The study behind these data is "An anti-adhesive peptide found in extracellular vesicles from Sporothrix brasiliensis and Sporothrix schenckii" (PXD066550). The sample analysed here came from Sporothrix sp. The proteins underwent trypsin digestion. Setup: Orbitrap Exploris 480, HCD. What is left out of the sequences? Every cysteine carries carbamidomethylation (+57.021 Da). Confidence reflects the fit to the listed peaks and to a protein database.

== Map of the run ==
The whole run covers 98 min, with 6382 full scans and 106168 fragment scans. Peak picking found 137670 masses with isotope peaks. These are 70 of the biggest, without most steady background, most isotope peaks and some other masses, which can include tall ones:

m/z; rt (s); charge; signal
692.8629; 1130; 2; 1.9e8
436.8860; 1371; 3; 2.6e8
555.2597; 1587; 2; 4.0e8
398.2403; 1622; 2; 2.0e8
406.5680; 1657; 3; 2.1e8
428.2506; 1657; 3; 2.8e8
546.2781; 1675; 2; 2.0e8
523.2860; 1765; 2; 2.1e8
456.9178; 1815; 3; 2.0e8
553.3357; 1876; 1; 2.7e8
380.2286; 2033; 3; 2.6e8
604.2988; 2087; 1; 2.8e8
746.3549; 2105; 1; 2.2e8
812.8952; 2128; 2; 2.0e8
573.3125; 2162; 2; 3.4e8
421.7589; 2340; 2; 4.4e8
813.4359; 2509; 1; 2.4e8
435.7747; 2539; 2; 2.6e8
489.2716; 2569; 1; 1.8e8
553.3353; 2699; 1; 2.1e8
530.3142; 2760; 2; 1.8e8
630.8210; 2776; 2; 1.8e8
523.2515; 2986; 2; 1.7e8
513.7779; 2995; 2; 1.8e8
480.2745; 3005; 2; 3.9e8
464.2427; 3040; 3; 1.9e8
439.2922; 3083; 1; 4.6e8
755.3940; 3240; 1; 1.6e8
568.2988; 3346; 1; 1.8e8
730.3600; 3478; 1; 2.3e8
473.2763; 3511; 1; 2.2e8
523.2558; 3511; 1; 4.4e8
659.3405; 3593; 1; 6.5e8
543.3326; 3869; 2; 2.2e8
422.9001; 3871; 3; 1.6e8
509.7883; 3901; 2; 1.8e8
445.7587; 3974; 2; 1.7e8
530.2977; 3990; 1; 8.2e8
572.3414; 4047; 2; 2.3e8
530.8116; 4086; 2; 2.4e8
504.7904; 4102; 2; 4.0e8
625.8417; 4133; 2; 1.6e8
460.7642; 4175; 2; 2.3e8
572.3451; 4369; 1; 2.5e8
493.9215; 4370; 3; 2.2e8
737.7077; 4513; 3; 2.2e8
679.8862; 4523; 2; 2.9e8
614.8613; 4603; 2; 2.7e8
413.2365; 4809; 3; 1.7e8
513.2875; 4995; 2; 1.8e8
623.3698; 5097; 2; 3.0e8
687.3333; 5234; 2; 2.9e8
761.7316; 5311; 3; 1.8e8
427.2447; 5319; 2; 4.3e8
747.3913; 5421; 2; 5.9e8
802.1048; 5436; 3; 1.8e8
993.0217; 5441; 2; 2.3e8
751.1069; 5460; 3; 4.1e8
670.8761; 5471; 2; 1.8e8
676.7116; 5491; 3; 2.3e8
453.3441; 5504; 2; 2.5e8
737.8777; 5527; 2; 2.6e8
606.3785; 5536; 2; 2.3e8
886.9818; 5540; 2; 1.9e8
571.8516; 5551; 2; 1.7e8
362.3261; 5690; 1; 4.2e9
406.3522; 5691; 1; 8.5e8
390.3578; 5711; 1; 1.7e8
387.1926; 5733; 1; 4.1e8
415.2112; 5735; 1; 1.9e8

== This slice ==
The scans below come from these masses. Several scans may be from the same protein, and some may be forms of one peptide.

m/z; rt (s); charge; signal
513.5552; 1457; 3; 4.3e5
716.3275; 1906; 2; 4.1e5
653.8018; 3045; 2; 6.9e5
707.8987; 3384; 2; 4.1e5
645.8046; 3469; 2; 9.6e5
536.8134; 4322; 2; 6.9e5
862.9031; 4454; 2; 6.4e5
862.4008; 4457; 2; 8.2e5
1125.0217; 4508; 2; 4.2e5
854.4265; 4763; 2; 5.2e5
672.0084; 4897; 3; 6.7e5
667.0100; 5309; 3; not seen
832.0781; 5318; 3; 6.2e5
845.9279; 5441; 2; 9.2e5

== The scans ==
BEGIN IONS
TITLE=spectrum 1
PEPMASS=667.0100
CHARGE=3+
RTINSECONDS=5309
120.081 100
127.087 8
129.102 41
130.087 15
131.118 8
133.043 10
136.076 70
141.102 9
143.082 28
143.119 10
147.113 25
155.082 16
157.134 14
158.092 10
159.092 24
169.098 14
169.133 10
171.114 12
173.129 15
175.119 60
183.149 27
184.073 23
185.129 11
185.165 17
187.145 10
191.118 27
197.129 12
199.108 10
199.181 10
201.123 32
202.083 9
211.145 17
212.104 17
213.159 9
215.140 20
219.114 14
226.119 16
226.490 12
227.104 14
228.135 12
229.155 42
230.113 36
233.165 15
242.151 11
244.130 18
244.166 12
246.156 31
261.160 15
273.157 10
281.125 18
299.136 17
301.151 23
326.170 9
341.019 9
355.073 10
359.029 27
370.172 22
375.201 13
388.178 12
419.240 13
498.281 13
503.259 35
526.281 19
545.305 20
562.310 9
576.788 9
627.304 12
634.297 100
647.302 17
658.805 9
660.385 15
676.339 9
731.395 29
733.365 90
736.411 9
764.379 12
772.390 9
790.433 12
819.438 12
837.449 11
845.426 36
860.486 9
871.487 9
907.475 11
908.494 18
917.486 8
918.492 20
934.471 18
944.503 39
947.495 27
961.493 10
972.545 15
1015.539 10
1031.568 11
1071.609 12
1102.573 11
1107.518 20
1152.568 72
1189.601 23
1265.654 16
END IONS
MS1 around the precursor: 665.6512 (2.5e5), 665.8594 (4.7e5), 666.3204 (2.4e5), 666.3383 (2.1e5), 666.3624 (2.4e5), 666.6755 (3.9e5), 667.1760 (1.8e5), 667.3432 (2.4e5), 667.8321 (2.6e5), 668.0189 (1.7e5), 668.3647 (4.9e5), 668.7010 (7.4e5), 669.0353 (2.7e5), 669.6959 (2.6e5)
Suggested sequence: AFGIHPLTAEDIVMQEAR with an M+1 precursor
Certainty: 99%
Runners-up: none found
Annotated peaks: Imm-F (120.081) | y1-17 (158.092) | y1 (175.119) | a2 (191.118) | b2 (219.114) | y2 (246.156) | y3 (375.201) | b8^2 (419.240) | a5 (498.281) | y4 (503.259) | b5 (526.281) | b11^2 (576.788) | y5 (634.297) | y6 (733.365) | b7 (736.411) | b8-18 (819.438) | b8 (837.449) | b9 (908.494) | y8 (961.493) | b11 (1152.568) | b12 (1265.654)

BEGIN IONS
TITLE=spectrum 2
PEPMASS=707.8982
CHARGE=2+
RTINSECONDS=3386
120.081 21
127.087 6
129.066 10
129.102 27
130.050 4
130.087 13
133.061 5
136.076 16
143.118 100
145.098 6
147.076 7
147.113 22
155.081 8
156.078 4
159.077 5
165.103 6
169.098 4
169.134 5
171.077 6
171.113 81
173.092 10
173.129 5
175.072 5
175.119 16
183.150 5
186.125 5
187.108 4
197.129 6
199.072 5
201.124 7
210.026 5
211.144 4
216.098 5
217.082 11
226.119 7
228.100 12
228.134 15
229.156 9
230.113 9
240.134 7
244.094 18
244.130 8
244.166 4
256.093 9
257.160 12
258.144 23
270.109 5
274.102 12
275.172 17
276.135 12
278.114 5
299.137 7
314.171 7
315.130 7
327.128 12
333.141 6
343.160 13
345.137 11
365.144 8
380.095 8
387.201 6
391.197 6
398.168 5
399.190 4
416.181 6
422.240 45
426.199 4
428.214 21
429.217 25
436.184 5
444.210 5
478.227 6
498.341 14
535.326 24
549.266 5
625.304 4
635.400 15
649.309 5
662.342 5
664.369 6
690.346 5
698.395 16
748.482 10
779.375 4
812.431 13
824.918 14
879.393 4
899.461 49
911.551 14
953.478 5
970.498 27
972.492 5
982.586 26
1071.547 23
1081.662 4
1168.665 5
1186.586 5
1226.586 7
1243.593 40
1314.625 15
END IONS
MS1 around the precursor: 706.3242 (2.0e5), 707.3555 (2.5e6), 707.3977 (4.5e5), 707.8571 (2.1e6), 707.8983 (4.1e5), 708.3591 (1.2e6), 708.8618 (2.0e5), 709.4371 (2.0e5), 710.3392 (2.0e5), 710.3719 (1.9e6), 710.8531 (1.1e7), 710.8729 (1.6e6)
Suggested sequence: SSASVAYIHPILR with an M+1 precursor
Certainty: 90%
Runners-up: none found
Annotated peaks: Imm-Y (136.076) | a2 (147.076) | b2 (175.072) | y1 (175.119) | b3-18 (228.100) | b4-18 (315.130) | b4 (333.141) | y4 (498.341) | y5 (635.400) | prec-18^2 (698.395) | y6 (748.482) | y7 (911.551) | y8 (982.586) | y9 (1081.662)

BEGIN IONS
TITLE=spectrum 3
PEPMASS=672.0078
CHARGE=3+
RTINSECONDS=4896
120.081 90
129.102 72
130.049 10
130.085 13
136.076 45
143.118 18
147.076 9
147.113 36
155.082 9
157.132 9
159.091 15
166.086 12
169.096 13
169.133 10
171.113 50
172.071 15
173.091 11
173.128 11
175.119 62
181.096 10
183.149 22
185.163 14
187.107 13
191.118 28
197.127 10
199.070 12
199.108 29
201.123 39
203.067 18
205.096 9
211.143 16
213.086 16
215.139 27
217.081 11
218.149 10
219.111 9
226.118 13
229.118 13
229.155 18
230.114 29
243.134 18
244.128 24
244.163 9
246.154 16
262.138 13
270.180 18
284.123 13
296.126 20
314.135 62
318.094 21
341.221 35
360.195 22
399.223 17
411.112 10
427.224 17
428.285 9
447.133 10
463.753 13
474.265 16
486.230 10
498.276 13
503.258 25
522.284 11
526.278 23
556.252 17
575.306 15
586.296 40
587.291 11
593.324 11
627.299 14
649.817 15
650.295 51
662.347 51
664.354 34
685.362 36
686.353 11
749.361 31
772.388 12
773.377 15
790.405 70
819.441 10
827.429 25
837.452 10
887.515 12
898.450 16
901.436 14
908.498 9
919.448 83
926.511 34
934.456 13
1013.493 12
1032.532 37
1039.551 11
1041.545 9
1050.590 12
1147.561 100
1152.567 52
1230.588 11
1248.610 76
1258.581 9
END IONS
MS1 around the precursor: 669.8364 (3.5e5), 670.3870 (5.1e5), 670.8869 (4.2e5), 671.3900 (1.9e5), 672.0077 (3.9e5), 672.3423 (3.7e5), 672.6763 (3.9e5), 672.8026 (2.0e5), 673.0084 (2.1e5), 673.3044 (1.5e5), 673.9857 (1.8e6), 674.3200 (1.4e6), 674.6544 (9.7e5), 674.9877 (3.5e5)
Suggested sequence: AFGIHPLTAEDIVM[+15.9949]QEAR
Certainty: 99%
Runners-up: none found
Annotated peaks: Imm-F (120.081) | y1 (175.119) | a2 (191.118) | b2 (219.111) | y2 (246.154) | y4-17 (486.230) | y4 (503.258) | b5 (526.278) | y5-64 (586.296) | y5 (650.295) | y6-64 (685.362) | y6 (749.361) | b8-18 (819.441) | b8 (837.452) | y16^2 (898.450) | b9 (908.498) | b11 (1152.567)

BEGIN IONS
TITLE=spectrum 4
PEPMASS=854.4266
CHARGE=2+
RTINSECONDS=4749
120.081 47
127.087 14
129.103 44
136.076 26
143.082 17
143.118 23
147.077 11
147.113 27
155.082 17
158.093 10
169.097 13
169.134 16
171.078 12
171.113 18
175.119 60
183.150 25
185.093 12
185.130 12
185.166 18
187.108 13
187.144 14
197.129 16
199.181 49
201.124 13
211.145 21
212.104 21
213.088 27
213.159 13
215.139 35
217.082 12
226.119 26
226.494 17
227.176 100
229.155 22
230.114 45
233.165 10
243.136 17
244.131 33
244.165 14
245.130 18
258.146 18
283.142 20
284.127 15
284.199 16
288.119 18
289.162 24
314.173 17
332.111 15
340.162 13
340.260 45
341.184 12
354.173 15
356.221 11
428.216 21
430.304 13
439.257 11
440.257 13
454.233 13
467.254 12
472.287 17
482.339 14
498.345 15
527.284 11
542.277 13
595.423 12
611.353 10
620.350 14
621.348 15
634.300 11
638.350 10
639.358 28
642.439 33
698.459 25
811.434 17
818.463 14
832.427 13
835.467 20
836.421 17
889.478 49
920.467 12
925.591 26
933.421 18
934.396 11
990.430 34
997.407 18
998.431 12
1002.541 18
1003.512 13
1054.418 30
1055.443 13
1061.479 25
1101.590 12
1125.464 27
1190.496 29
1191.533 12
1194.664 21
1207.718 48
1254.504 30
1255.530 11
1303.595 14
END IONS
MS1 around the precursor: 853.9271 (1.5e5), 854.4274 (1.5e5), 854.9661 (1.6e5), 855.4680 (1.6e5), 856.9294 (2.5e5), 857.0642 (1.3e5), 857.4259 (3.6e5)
Suggested sequence: ILLIEAGPSDFM[+15.9949]DNR with an M+1 precursor
Certainty: 99%
Runners-up: none found
Annotated peaks: Imm-F (120.081) | y1-17 (158.093) | y1 (175.119) | a2 (199.181) | AGP internal (226.119) | b2 (227.176) | y2 (289.162) | IEA internal (314.173) | b3 (340.260) | LIE internal (356.221) | y9-64 (990.430) | y8 (997.407) | y9 (1054.418) | y10 (1125.464) | y11 (1254.504) | y12-64 (1303.595)

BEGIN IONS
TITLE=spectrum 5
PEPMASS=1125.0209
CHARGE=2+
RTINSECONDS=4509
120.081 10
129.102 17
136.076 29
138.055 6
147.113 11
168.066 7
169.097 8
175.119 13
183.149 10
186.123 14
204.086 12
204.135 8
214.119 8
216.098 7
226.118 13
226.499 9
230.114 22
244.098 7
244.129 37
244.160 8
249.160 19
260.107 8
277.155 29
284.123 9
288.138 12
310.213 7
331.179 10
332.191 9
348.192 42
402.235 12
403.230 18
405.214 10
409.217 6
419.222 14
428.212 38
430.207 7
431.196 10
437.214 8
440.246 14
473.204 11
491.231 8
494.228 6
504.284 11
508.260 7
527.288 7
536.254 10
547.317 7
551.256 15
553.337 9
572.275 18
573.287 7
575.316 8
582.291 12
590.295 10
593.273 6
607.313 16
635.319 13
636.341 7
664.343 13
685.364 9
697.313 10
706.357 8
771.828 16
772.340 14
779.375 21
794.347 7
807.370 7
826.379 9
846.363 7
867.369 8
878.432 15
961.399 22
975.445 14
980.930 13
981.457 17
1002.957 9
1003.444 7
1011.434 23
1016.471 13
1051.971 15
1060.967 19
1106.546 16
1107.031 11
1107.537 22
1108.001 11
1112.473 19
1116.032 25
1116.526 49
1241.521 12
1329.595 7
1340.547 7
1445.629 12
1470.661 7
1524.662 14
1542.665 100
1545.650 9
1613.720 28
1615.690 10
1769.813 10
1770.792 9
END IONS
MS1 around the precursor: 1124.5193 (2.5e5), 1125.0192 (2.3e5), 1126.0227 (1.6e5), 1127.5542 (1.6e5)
Suggested sequence: YLAMGVAPGFETGQEDYSGAGK with an M+1 precursor
Certainty: 99%
Runners-up: none found
Annotated peaks: Imm-F (120.081) | y1-18 (129.102) | Imm-Y (136.076) | y1 (147.113) | y2-18 (186.123) | y2 (204.135) | SGA internal (216.098) | APG internal (226.118) | a2 (249.160) | AMG internal (260.107) | b2 (277.155) | MGV internal (288.138) | y4 (332.191) | b3 (348.192) | y5 (419.222) | a5 (508.260) | b5 (536.254) | y6 (582.291) | b6 (635.319) | y7 (697.313) | b7 (706.357) | y15^2 (771.828) | y16^2 (807.370) | y10 (1011.434) | y11 (1112.473) | y12 (1241.521) | y14 (1445.629) | y15-18 (1524.662) | y15 (1542.665) | y16 (1613.720) | y18 (1769.813)

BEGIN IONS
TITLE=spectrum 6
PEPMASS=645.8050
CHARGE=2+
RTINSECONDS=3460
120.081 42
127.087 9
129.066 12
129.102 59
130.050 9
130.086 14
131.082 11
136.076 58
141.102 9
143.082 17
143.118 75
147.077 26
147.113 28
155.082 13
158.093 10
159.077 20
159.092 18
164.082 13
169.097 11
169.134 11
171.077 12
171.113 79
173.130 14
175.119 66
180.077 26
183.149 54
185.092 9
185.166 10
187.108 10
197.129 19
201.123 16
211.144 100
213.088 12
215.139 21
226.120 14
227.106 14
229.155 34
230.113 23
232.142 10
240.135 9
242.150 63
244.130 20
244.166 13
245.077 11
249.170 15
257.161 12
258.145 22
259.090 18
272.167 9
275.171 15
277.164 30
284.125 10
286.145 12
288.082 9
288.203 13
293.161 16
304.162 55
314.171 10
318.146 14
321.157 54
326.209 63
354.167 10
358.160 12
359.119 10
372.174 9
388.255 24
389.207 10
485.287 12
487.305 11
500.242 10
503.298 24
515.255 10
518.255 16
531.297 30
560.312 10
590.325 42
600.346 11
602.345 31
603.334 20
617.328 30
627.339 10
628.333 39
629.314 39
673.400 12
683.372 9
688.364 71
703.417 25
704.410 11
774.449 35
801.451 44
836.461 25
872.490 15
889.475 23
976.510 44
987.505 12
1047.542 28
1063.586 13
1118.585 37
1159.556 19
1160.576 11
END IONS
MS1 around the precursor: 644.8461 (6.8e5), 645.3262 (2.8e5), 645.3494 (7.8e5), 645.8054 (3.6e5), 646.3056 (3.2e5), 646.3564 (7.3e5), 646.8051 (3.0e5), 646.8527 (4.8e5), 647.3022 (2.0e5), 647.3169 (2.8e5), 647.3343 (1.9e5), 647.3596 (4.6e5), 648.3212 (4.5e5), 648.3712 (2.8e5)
Suggested sequence: MGDDALAVVDER
Certainty: 90%
Runners-up: none found
Annotated peaks: y1-17 (158.093) | y1 (175.119) | y2 (304.162) | y4-18 (500.242) | y4 (518.255) | y5 (617.328) | y6 (688.364) | y7 (801.451) | y8 (872.490) | y9 (987.505) | y11 (1159.556)
Probable second peptide in the scan: AVAASDALSSIAGR, 2+, precursor 644.85. Ions: b2 (171.113) | y2 (232.142) | b3 (242.150) | y5 (503.298) | y6 (590.325) | y8 (774.449) | y9 (889.475) | y10 (976.510) | y11 (1047.542) | y12 (1118.585)

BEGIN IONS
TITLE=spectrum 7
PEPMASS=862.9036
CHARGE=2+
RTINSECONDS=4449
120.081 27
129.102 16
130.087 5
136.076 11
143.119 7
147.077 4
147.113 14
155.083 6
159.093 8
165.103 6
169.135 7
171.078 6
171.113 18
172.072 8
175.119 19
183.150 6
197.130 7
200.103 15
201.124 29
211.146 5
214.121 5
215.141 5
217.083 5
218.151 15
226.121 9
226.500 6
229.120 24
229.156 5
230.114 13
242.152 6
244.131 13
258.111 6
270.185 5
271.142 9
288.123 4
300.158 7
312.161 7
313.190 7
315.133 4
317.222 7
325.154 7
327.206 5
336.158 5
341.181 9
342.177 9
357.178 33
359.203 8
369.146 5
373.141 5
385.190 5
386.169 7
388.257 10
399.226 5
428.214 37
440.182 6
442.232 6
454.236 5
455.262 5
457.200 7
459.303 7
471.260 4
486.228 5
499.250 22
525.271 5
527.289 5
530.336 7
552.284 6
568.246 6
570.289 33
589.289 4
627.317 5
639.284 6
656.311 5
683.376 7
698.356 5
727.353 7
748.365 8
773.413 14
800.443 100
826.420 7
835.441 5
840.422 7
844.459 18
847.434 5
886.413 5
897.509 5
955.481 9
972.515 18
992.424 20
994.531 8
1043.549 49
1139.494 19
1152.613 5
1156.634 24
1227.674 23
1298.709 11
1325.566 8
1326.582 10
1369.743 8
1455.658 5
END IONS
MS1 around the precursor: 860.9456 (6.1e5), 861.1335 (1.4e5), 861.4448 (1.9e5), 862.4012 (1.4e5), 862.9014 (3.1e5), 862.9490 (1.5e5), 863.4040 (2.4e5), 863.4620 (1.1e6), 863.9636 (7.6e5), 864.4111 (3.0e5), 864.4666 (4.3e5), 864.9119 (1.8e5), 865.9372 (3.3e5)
Suggested sequence: VAVEWFEDSAESQAR with an M+1 precursor
Certainty: 90%
Runners-up: none found
Annotated peaks: Imm-F (120.081) | a2 (143.119) | Imm-W (159.093) | b2 (171.113) | y1 (175.119) | b3 (270.185) | b4 (399.226) | y7 (748.365) | y9 (992.424) | y10 (1139.494) | y11 (1325.566)

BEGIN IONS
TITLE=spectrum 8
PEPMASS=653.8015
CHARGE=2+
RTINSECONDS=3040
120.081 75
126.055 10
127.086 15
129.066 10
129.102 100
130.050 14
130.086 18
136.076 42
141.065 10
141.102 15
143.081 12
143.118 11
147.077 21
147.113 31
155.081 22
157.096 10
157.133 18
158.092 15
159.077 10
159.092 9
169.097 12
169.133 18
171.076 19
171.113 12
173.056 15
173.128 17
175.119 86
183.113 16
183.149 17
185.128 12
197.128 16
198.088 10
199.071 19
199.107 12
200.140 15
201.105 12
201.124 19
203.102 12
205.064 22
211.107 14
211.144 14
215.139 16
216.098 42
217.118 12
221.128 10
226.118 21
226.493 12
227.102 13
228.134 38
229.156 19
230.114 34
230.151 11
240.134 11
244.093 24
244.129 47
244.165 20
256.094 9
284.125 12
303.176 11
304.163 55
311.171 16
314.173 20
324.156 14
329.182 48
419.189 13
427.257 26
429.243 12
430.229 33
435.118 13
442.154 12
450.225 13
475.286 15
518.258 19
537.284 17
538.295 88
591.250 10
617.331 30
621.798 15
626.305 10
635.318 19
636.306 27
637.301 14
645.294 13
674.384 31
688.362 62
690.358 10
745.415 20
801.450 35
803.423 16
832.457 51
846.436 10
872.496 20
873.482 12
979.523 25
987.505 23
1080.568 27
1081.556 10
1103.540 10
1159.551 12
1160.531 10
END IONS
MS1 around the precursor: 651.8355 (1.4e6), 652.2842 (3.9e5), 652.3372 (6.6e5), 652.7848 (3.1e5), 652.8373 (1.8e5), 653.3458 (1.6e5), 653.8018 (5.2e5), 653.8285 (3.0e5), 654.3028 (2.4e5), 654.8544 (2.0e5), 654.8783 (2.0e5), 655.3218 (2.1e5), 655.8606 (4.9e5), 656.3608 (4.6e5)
Relative to scan 6, the neutral mass is about 15.99 Da heavier. The peaks in common include that scan's y2, y4, y5, y6, y7, y8, y9 and y11.
Suggested sequence: M[+15.9949]GDDALAVVDER
Certainty: 99%
Runners-up: none found
Annotated peaks: b2-64 (141.065) | y1-17 (158.092) | y1 (175.119) | b2 (205.064) | b3-64 (256.094) | y2 (304.163) | y3 (419.189) | b4 (435.118) | b5-64 (442.154) | y4 (518.258) | y5 (617.331) | prec-64^2 (621.798) | prec-17^2 (645.294) | y6 (688.362) | y7 (801.450) | y8 (872.496) | y9 (987.505) | y11 (1159.551)

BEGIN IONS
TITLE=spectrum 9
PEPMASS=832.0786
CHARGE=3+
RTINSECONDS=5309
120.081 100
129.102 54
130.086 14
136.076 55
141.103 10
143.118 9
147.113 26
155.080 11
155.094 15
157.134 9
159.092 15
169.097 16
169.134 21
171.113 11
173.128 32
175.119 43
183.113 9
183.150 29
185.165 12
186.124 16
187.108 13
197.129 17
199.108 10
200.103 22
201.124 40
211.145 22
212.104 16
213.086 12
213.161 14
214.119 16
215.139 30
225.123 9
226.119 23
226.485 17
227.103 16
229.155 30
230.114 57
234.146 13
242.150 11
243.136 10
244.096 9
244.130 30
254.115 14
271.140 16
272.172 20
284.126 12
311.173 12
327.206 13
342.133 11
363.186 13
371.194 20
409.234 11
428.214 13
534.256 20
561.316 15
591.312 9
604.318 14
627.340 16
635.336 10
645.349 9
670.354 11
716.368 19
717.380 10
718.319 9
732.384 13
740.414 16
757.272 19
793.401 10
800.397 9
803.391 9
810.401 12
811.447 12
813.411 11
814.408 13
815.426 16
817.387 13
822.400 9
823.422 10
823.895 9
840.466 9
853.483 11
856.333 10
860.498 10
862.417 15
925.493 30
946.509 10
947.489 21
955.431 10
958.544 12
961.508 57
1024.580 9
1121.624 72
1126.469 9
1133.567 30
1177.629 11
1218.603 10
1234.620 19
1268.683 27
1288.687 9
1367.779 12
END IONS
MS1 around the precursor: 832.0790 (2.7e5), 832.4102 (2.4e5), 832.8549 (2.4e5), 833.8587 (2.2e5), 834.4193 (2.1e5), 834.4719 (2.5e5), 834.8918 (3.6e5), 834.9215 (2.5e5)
Suggested sequence: QAAPEDEGGGDVVFPVNALAFHPR with an M+1 precursor
Certainty: 70%
Runners-up: QAAPDDEGGGDIVFPVNALAFHPR with an M+1 precursor (30%)
Another sequence also explains some of the peaks.
Annotated peaks under the best match: Imm-F (120.081) | y1 (175.119) | b2 (200.103) | b3-17 (254.115) | b3 (271.140) | y2 (272.172) | PVN internal (311.173) | GDVV internal (371.194) | y3 (409.234) | y10^2 (561.316) | y5 (627.340) | y6 (740.414) | y7 (811.447) | y8 (925.493) | y9 (1024.580) | y10 (1121.624) | b12 (1126.469) | y11 (1268.683) | y12 (1367.779)

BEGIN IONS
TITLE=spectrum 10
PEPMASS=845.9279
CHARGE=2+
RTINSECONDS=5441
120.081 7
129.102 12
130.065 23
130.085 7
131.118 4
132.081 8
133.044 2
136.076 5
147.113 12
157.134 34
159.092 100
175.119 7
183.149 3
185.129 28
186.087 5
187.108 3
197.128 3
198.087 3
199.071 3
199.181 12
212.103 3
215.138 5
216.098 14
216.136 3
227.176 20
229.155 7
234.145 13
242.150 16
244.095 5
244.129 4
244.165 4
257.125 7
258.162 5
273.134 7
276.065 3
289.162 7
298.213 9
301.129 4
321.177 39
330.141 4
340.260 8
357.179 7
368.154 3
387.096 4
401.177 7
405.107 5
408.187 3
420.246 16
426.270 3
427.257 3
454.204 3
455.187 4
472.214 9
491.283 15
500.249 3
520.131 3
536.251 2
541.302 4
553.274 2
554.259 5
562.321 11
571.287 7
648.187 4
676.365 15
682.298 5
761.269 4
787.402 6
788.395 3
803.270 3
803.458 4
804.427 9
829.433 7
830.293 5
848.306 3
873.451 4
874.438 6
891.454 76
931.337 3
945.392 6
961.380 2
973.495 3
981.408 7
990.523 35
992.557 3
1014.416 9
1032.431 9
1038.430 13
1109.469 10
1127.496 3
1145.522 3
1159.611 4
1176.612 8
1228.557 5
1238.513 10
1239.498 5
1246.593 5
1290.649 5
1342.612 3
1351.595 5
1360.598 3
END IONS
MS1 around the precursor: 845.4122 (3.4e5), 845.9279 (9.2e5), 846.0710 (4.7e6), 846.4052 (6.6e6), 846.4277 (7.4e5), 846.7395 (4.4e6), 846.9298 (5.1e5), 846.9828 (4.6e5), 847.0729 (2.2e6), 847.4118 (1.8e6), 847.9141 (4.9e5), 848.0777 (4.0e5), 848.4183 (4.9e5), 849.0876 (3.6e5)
Suggested sequence: ILLIEAGPSDFMDNR
Certainty: 90%
Runners-up: none found
Annotated peaks: Imm-F (120.081) | y1 (175.119) | a2 (199.181) | b2 (227.176) | y2 (289.162) | b3 (340.260) | y5 (682.298) | y8 (981.408) | y9 (1038.430) | y10 (1109.469) | y11 (1238.513) | y12 (1351.595)
Probable second peptide in the scan: AIIQDCEDSLTNWVSQNAAVSSK, 3+, precursor 846.07. Ions: y1 (147.113) | b2 (185.129) | y2 (234.145) | b3 (298.213) | y3 (321.177) | y4 (420.246) | b4 (426.270) | y5 (491.283) | b5 (541.302) | y6 (562.321) | y7 (676.365) | y8 (804.427) | y9 (891.454) | b8 (945.392) | y10 (990.523) | b9 (1032.431) | b10 (1145.522) | y12 (1290.649) | b12 (1360.598)

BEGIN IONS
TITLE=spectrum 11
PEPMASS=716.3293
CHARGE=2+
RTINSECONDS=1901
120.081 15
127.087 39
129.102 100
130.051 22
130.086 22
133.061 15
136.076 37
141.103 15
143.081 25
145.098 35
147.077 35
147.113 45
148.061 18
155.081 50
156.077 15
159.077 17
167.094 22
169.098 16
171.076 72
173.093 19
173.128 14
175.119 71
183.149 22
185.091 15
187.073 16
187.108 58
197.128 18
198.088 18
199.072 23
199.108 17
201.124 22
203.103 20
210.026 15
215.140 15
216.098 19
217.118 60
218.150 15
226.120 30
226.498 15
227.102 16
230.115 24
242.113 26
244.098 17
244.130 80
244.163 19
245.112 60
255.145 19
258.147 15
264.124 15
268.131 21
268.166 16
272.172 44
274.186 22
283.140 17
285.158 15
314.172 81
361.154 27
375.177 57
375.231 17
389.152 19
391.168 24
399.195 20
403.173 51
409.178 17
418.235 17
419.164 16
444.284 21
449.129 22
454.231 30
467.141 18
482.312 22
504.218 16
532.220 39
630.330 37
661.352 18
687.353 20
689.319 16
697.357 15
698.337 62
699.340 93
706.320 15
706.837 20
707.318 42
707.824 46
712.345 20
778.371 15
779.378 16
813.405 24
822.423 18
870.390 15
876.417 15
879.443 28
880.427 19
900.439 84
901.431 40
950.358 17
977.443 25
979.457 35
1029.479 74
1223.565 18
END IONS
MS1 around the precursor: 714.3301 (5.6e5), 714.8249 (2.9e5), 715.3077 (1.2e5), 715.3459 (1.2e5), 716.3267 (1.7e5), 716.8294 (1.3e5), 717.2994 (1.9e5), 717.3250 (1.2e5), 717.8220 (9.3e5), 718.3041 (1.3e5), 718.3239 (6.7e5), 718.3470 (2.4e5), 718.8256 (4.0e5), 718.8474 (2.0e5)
Suggested sequence: [-17.0265]-QPGHESNGCPLPR
Certainty: 99%
Runners-up: none found
Annotated peaks: y1 (175.119) | y2-17 (255.145) | y2 (272.172) | a4 (375.177) | b4 (403.173) | y4 (482.312) | a5 (504.218) | b5 (532.220) | prec-18^2 (707.318) | prec-17^2 (707.824) | y7 (813.405) | y8 (900.439) | b9 (950.358) | y9 (1029.479) | y11 (1223.565)

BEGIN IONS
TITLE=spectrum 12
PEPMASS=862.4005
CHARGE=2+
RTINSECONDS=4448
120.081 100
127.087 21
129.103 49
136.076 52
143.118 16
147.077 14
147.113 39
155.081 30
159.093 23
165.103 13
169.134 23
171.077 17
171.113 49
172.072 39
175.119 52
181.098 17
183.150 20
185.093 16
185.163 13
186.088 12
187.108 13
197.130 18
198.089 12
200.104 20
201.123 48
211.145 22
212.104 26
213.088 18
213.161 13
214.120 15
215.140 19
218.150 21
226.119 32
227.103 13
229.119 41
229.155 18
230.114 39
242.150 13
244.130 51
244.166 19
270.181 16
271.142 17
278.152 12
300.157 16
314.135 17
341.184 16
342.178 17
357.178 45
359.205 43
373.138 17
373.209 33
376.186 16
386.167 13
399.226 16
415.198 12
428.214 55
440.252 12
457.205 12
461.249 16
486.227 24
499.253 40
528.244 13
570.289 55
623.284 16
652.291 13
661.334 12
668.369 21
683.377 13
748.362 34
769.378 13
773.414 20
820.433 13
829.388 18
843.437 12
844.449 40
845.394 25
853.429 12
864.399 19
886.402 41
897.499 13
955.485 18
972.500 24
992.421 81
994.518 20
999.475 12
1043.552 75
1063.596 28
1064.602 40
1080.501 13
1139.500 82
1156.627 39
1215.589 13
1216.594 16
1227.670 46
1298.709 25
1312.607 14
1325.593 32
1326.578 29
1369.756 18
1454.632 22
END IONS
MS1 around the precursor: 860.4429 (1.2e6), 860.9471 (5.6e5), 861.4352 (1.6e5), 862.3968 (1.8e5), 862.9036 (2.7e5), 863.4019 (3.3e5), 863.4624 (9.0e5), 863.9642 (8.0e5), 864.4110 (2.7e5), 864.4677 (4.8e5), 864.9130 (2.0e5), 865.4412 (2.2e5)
Suggested sequence: VAVEWFEDSAESQAR
Certainty: 99%
Runners-up: none found
Annotated peaks: Imm-F (120.081) | a2 (143.118) | Imm-W (159.093) | b2 (171.113) | y1 (175.119) | b3 (270.181) | AVE internal (300.157) | b4 (399.226) | VEW internal (415.198) | y4 (461.249) | y6 (661.334) | y7 (748.362) | y9 (992.421) | y10 (1139.500) | y11 (1325.593) | y12 (1454.632)

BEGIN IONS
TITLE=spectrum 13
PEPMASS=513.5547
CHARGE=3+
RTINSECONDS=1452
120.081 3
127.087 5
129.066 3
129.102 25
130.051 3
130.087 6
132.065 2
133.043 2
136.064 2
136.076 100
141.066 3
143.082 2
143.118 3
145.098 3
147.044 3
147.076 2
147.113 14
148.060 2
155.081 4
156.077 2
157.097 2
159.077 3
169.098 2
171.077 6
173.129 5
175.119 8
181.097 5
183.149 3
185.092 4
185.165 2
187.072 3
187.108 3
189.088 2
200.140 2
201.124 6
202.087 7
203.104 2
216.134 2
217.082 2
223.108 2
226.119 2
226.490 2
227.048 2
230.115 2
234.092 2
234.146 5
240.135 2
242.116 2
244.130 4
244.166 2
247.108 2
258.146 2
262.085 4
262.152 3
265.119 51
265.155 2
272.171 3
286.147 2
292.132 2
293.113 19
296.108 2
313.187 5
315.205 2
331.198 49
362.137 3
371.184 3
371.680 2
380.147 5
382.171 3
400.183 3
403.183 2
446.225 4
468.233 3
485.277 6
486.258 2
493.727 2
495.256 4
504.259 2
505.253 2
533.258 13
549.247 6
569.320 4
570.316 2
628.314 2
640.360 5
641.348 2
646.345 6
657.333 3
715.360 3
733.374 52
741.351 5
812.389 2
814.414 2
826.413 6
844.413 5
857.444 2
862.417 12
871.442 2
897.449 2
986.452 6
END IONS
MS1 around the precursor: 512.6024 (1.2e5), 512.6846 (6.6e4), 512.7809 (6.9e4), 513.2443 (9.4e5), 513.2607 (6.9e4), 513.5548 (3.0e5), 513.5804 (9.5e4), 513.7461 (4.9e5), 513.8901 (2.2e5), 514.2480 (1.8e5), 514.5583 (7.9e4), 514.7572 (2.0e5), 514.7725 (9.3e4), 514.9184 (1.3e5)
Suggested sequence: TCYQCGEAGHISR
Certainty: 99%
Runners-up: none found
Annotated peaks: Imm-C(cam) (133.043) | Imm-Y (136.076) | y1 (175.119) | a2 (234.092) | b2 (262.085) | y2 (262.152) | y9^2 (493.727) | y10-17^2 (549.247) | y5 (569.320) | y6 (640.360) | y8 (826.413) | y9 (986.452)

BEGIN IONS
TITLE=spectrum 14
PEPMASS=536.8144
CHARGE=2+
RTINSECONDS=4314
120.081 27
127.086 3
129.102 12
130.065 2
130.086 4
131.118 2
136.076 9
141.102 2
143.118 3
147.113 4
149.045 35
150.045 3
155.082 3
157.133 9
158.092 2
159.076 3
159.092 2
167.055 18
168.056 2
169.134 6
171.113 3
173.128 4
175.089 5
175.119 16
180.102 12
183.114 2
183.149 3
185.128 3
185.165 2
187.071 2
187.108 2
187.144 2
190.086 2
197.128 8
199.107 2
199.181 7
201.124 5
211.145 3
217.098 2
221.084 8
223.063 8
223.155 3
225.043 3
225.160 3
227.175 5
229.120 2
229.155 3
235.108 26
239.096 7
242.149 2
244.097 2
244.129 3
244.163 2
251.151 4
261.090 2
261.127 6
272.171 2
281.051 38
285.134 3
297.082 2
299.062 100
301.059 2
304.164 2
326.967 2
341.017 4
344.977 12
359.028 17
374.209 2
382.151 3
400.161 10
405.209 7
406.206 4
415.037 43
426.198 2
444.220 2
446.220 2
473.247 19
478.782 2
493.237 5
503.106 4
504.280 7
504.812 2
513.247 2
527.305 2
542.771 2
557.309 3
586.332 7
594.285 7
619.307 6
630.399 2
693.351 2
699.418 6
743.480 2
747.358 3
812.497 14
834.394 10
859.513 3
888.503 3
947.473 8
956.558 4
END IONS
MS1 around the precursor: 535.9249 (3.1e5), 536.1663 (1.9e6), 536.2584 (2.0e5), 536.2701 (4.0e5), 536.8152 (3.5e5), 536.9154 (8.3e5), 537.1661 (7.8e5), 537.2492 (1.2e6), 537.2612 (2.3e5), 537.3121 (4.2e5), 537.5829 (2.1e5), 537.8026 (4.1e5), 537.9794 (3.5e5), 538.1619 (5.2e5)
Suggested sequence: LM[+15.9949]LLSGIGPR
Certainty: 90%
Runners-up: none found
Annotated peaks: y1-17 (158.092) | y1 (175.119) | b2-64 (197.128) | b2 (261.127) | y2 (272.171) | b3 (374.209) | prec-64^2 (504.812) | y6 (586.332) | y7 (699.418) | y8 (812.497)

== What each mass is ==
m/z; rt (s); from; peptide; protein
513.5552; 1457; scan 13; TCYQCGEAGHISR; GIS2
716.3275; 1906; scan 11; [-17.0265]-QPGHESNGCPLPR; GIS2
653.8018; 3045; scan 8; M[+15.9949]GDDALAVVDER; Glucose-methanol-choline oxidoreductase N-terminal domain-containing protein (A0ABP0DYU3)
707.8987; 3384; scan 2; SSASVAYIHPILR with an M+1 precursor; Glucose-methanol-choline oxidoreductase N-terminal domain-containing protein (A0ABP0DYU3)
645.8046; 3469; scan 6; MGDDALAVVDER; Glucose-methanol-choline oxidoreductase N-terminal domain-containing protein (A0ABP0DYU3)
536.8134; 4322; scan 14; LM[+15.9949]LLSGIGPR; Glucose-methanol-choline oxidoreductase N-terminal domain-containing protein (A0ABP0DYU3)
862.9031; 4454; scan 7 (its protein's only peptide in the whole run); VAVEWFEDSAESQAR with an M+1 precursor; BUB3 (rests on one peptide)
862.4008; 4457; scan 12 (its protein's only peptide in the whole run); VAVEWFEDSAESQAR; BUB3 (rests on one peptide)
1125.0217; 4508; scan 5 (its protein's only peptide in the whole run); YLAMGVAPGFETGQEDYSGAGK with an M+1 precursor; BUB3 (rests on one peptide)
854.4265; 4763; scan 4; ILLIEAGPSDFM[+15.9949]DNR with an M+1 precursor; Glucose-methanol-choline oxidoreductase N-terminal domain-containing protein (A0ABP0DYU3)
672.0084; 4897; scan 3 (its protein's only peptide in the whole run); AFGIHPLTAEDIVM[+15.9949]QEAR; MNR2 (rests on one peptide)
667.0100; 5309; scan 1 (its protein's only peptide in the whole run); AFGIHPLTAEDIVMQEAR with an M+1 precursor; MNR2 (rests on one peptide)
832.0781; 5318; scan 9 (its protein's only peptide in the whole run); QAAPEDEGGGDVVFPVNALAFHPR with an M+1 precursor (uncertain); BUB3, if the peptide is right (rests on one peptide)
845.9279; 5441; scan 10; ILLIEAGPSDFMDNR; Glucose-methanol-choline oxidoreductase N-terminal domain-containing protein (A0ABP0DYU3)

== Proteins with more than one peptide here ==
- Scans 2, 4, 6, 8, 10 and 14: 4 peptides of Glucose-methanol-choline oxidoreductase N-terminal domain-containing protein (SEPCBS119000_005673, A0ABP0DYU3, Sporothrix epigloea). These scans cover residues 41-55, 200-212, 271-280 and 487-498 of its 550 residues.
- Scans 5, 7 and 12: 2 peptides of Mitotic spindle checkpoint protein Bub3 (BUB3, A0ABP0CAN1, Sporothrix eucalyptigena). These scans cover residues 223-237 and 314-335 of its 354 residues. Scan 9 may belong here too.
- Scans 11 and 13: 2 peptides of Gig suppressor (GIS2, A0ABP0DNM9, Sporothrix epigloea). These scans cover residues 34-46 and 181-193 of its 255 residues.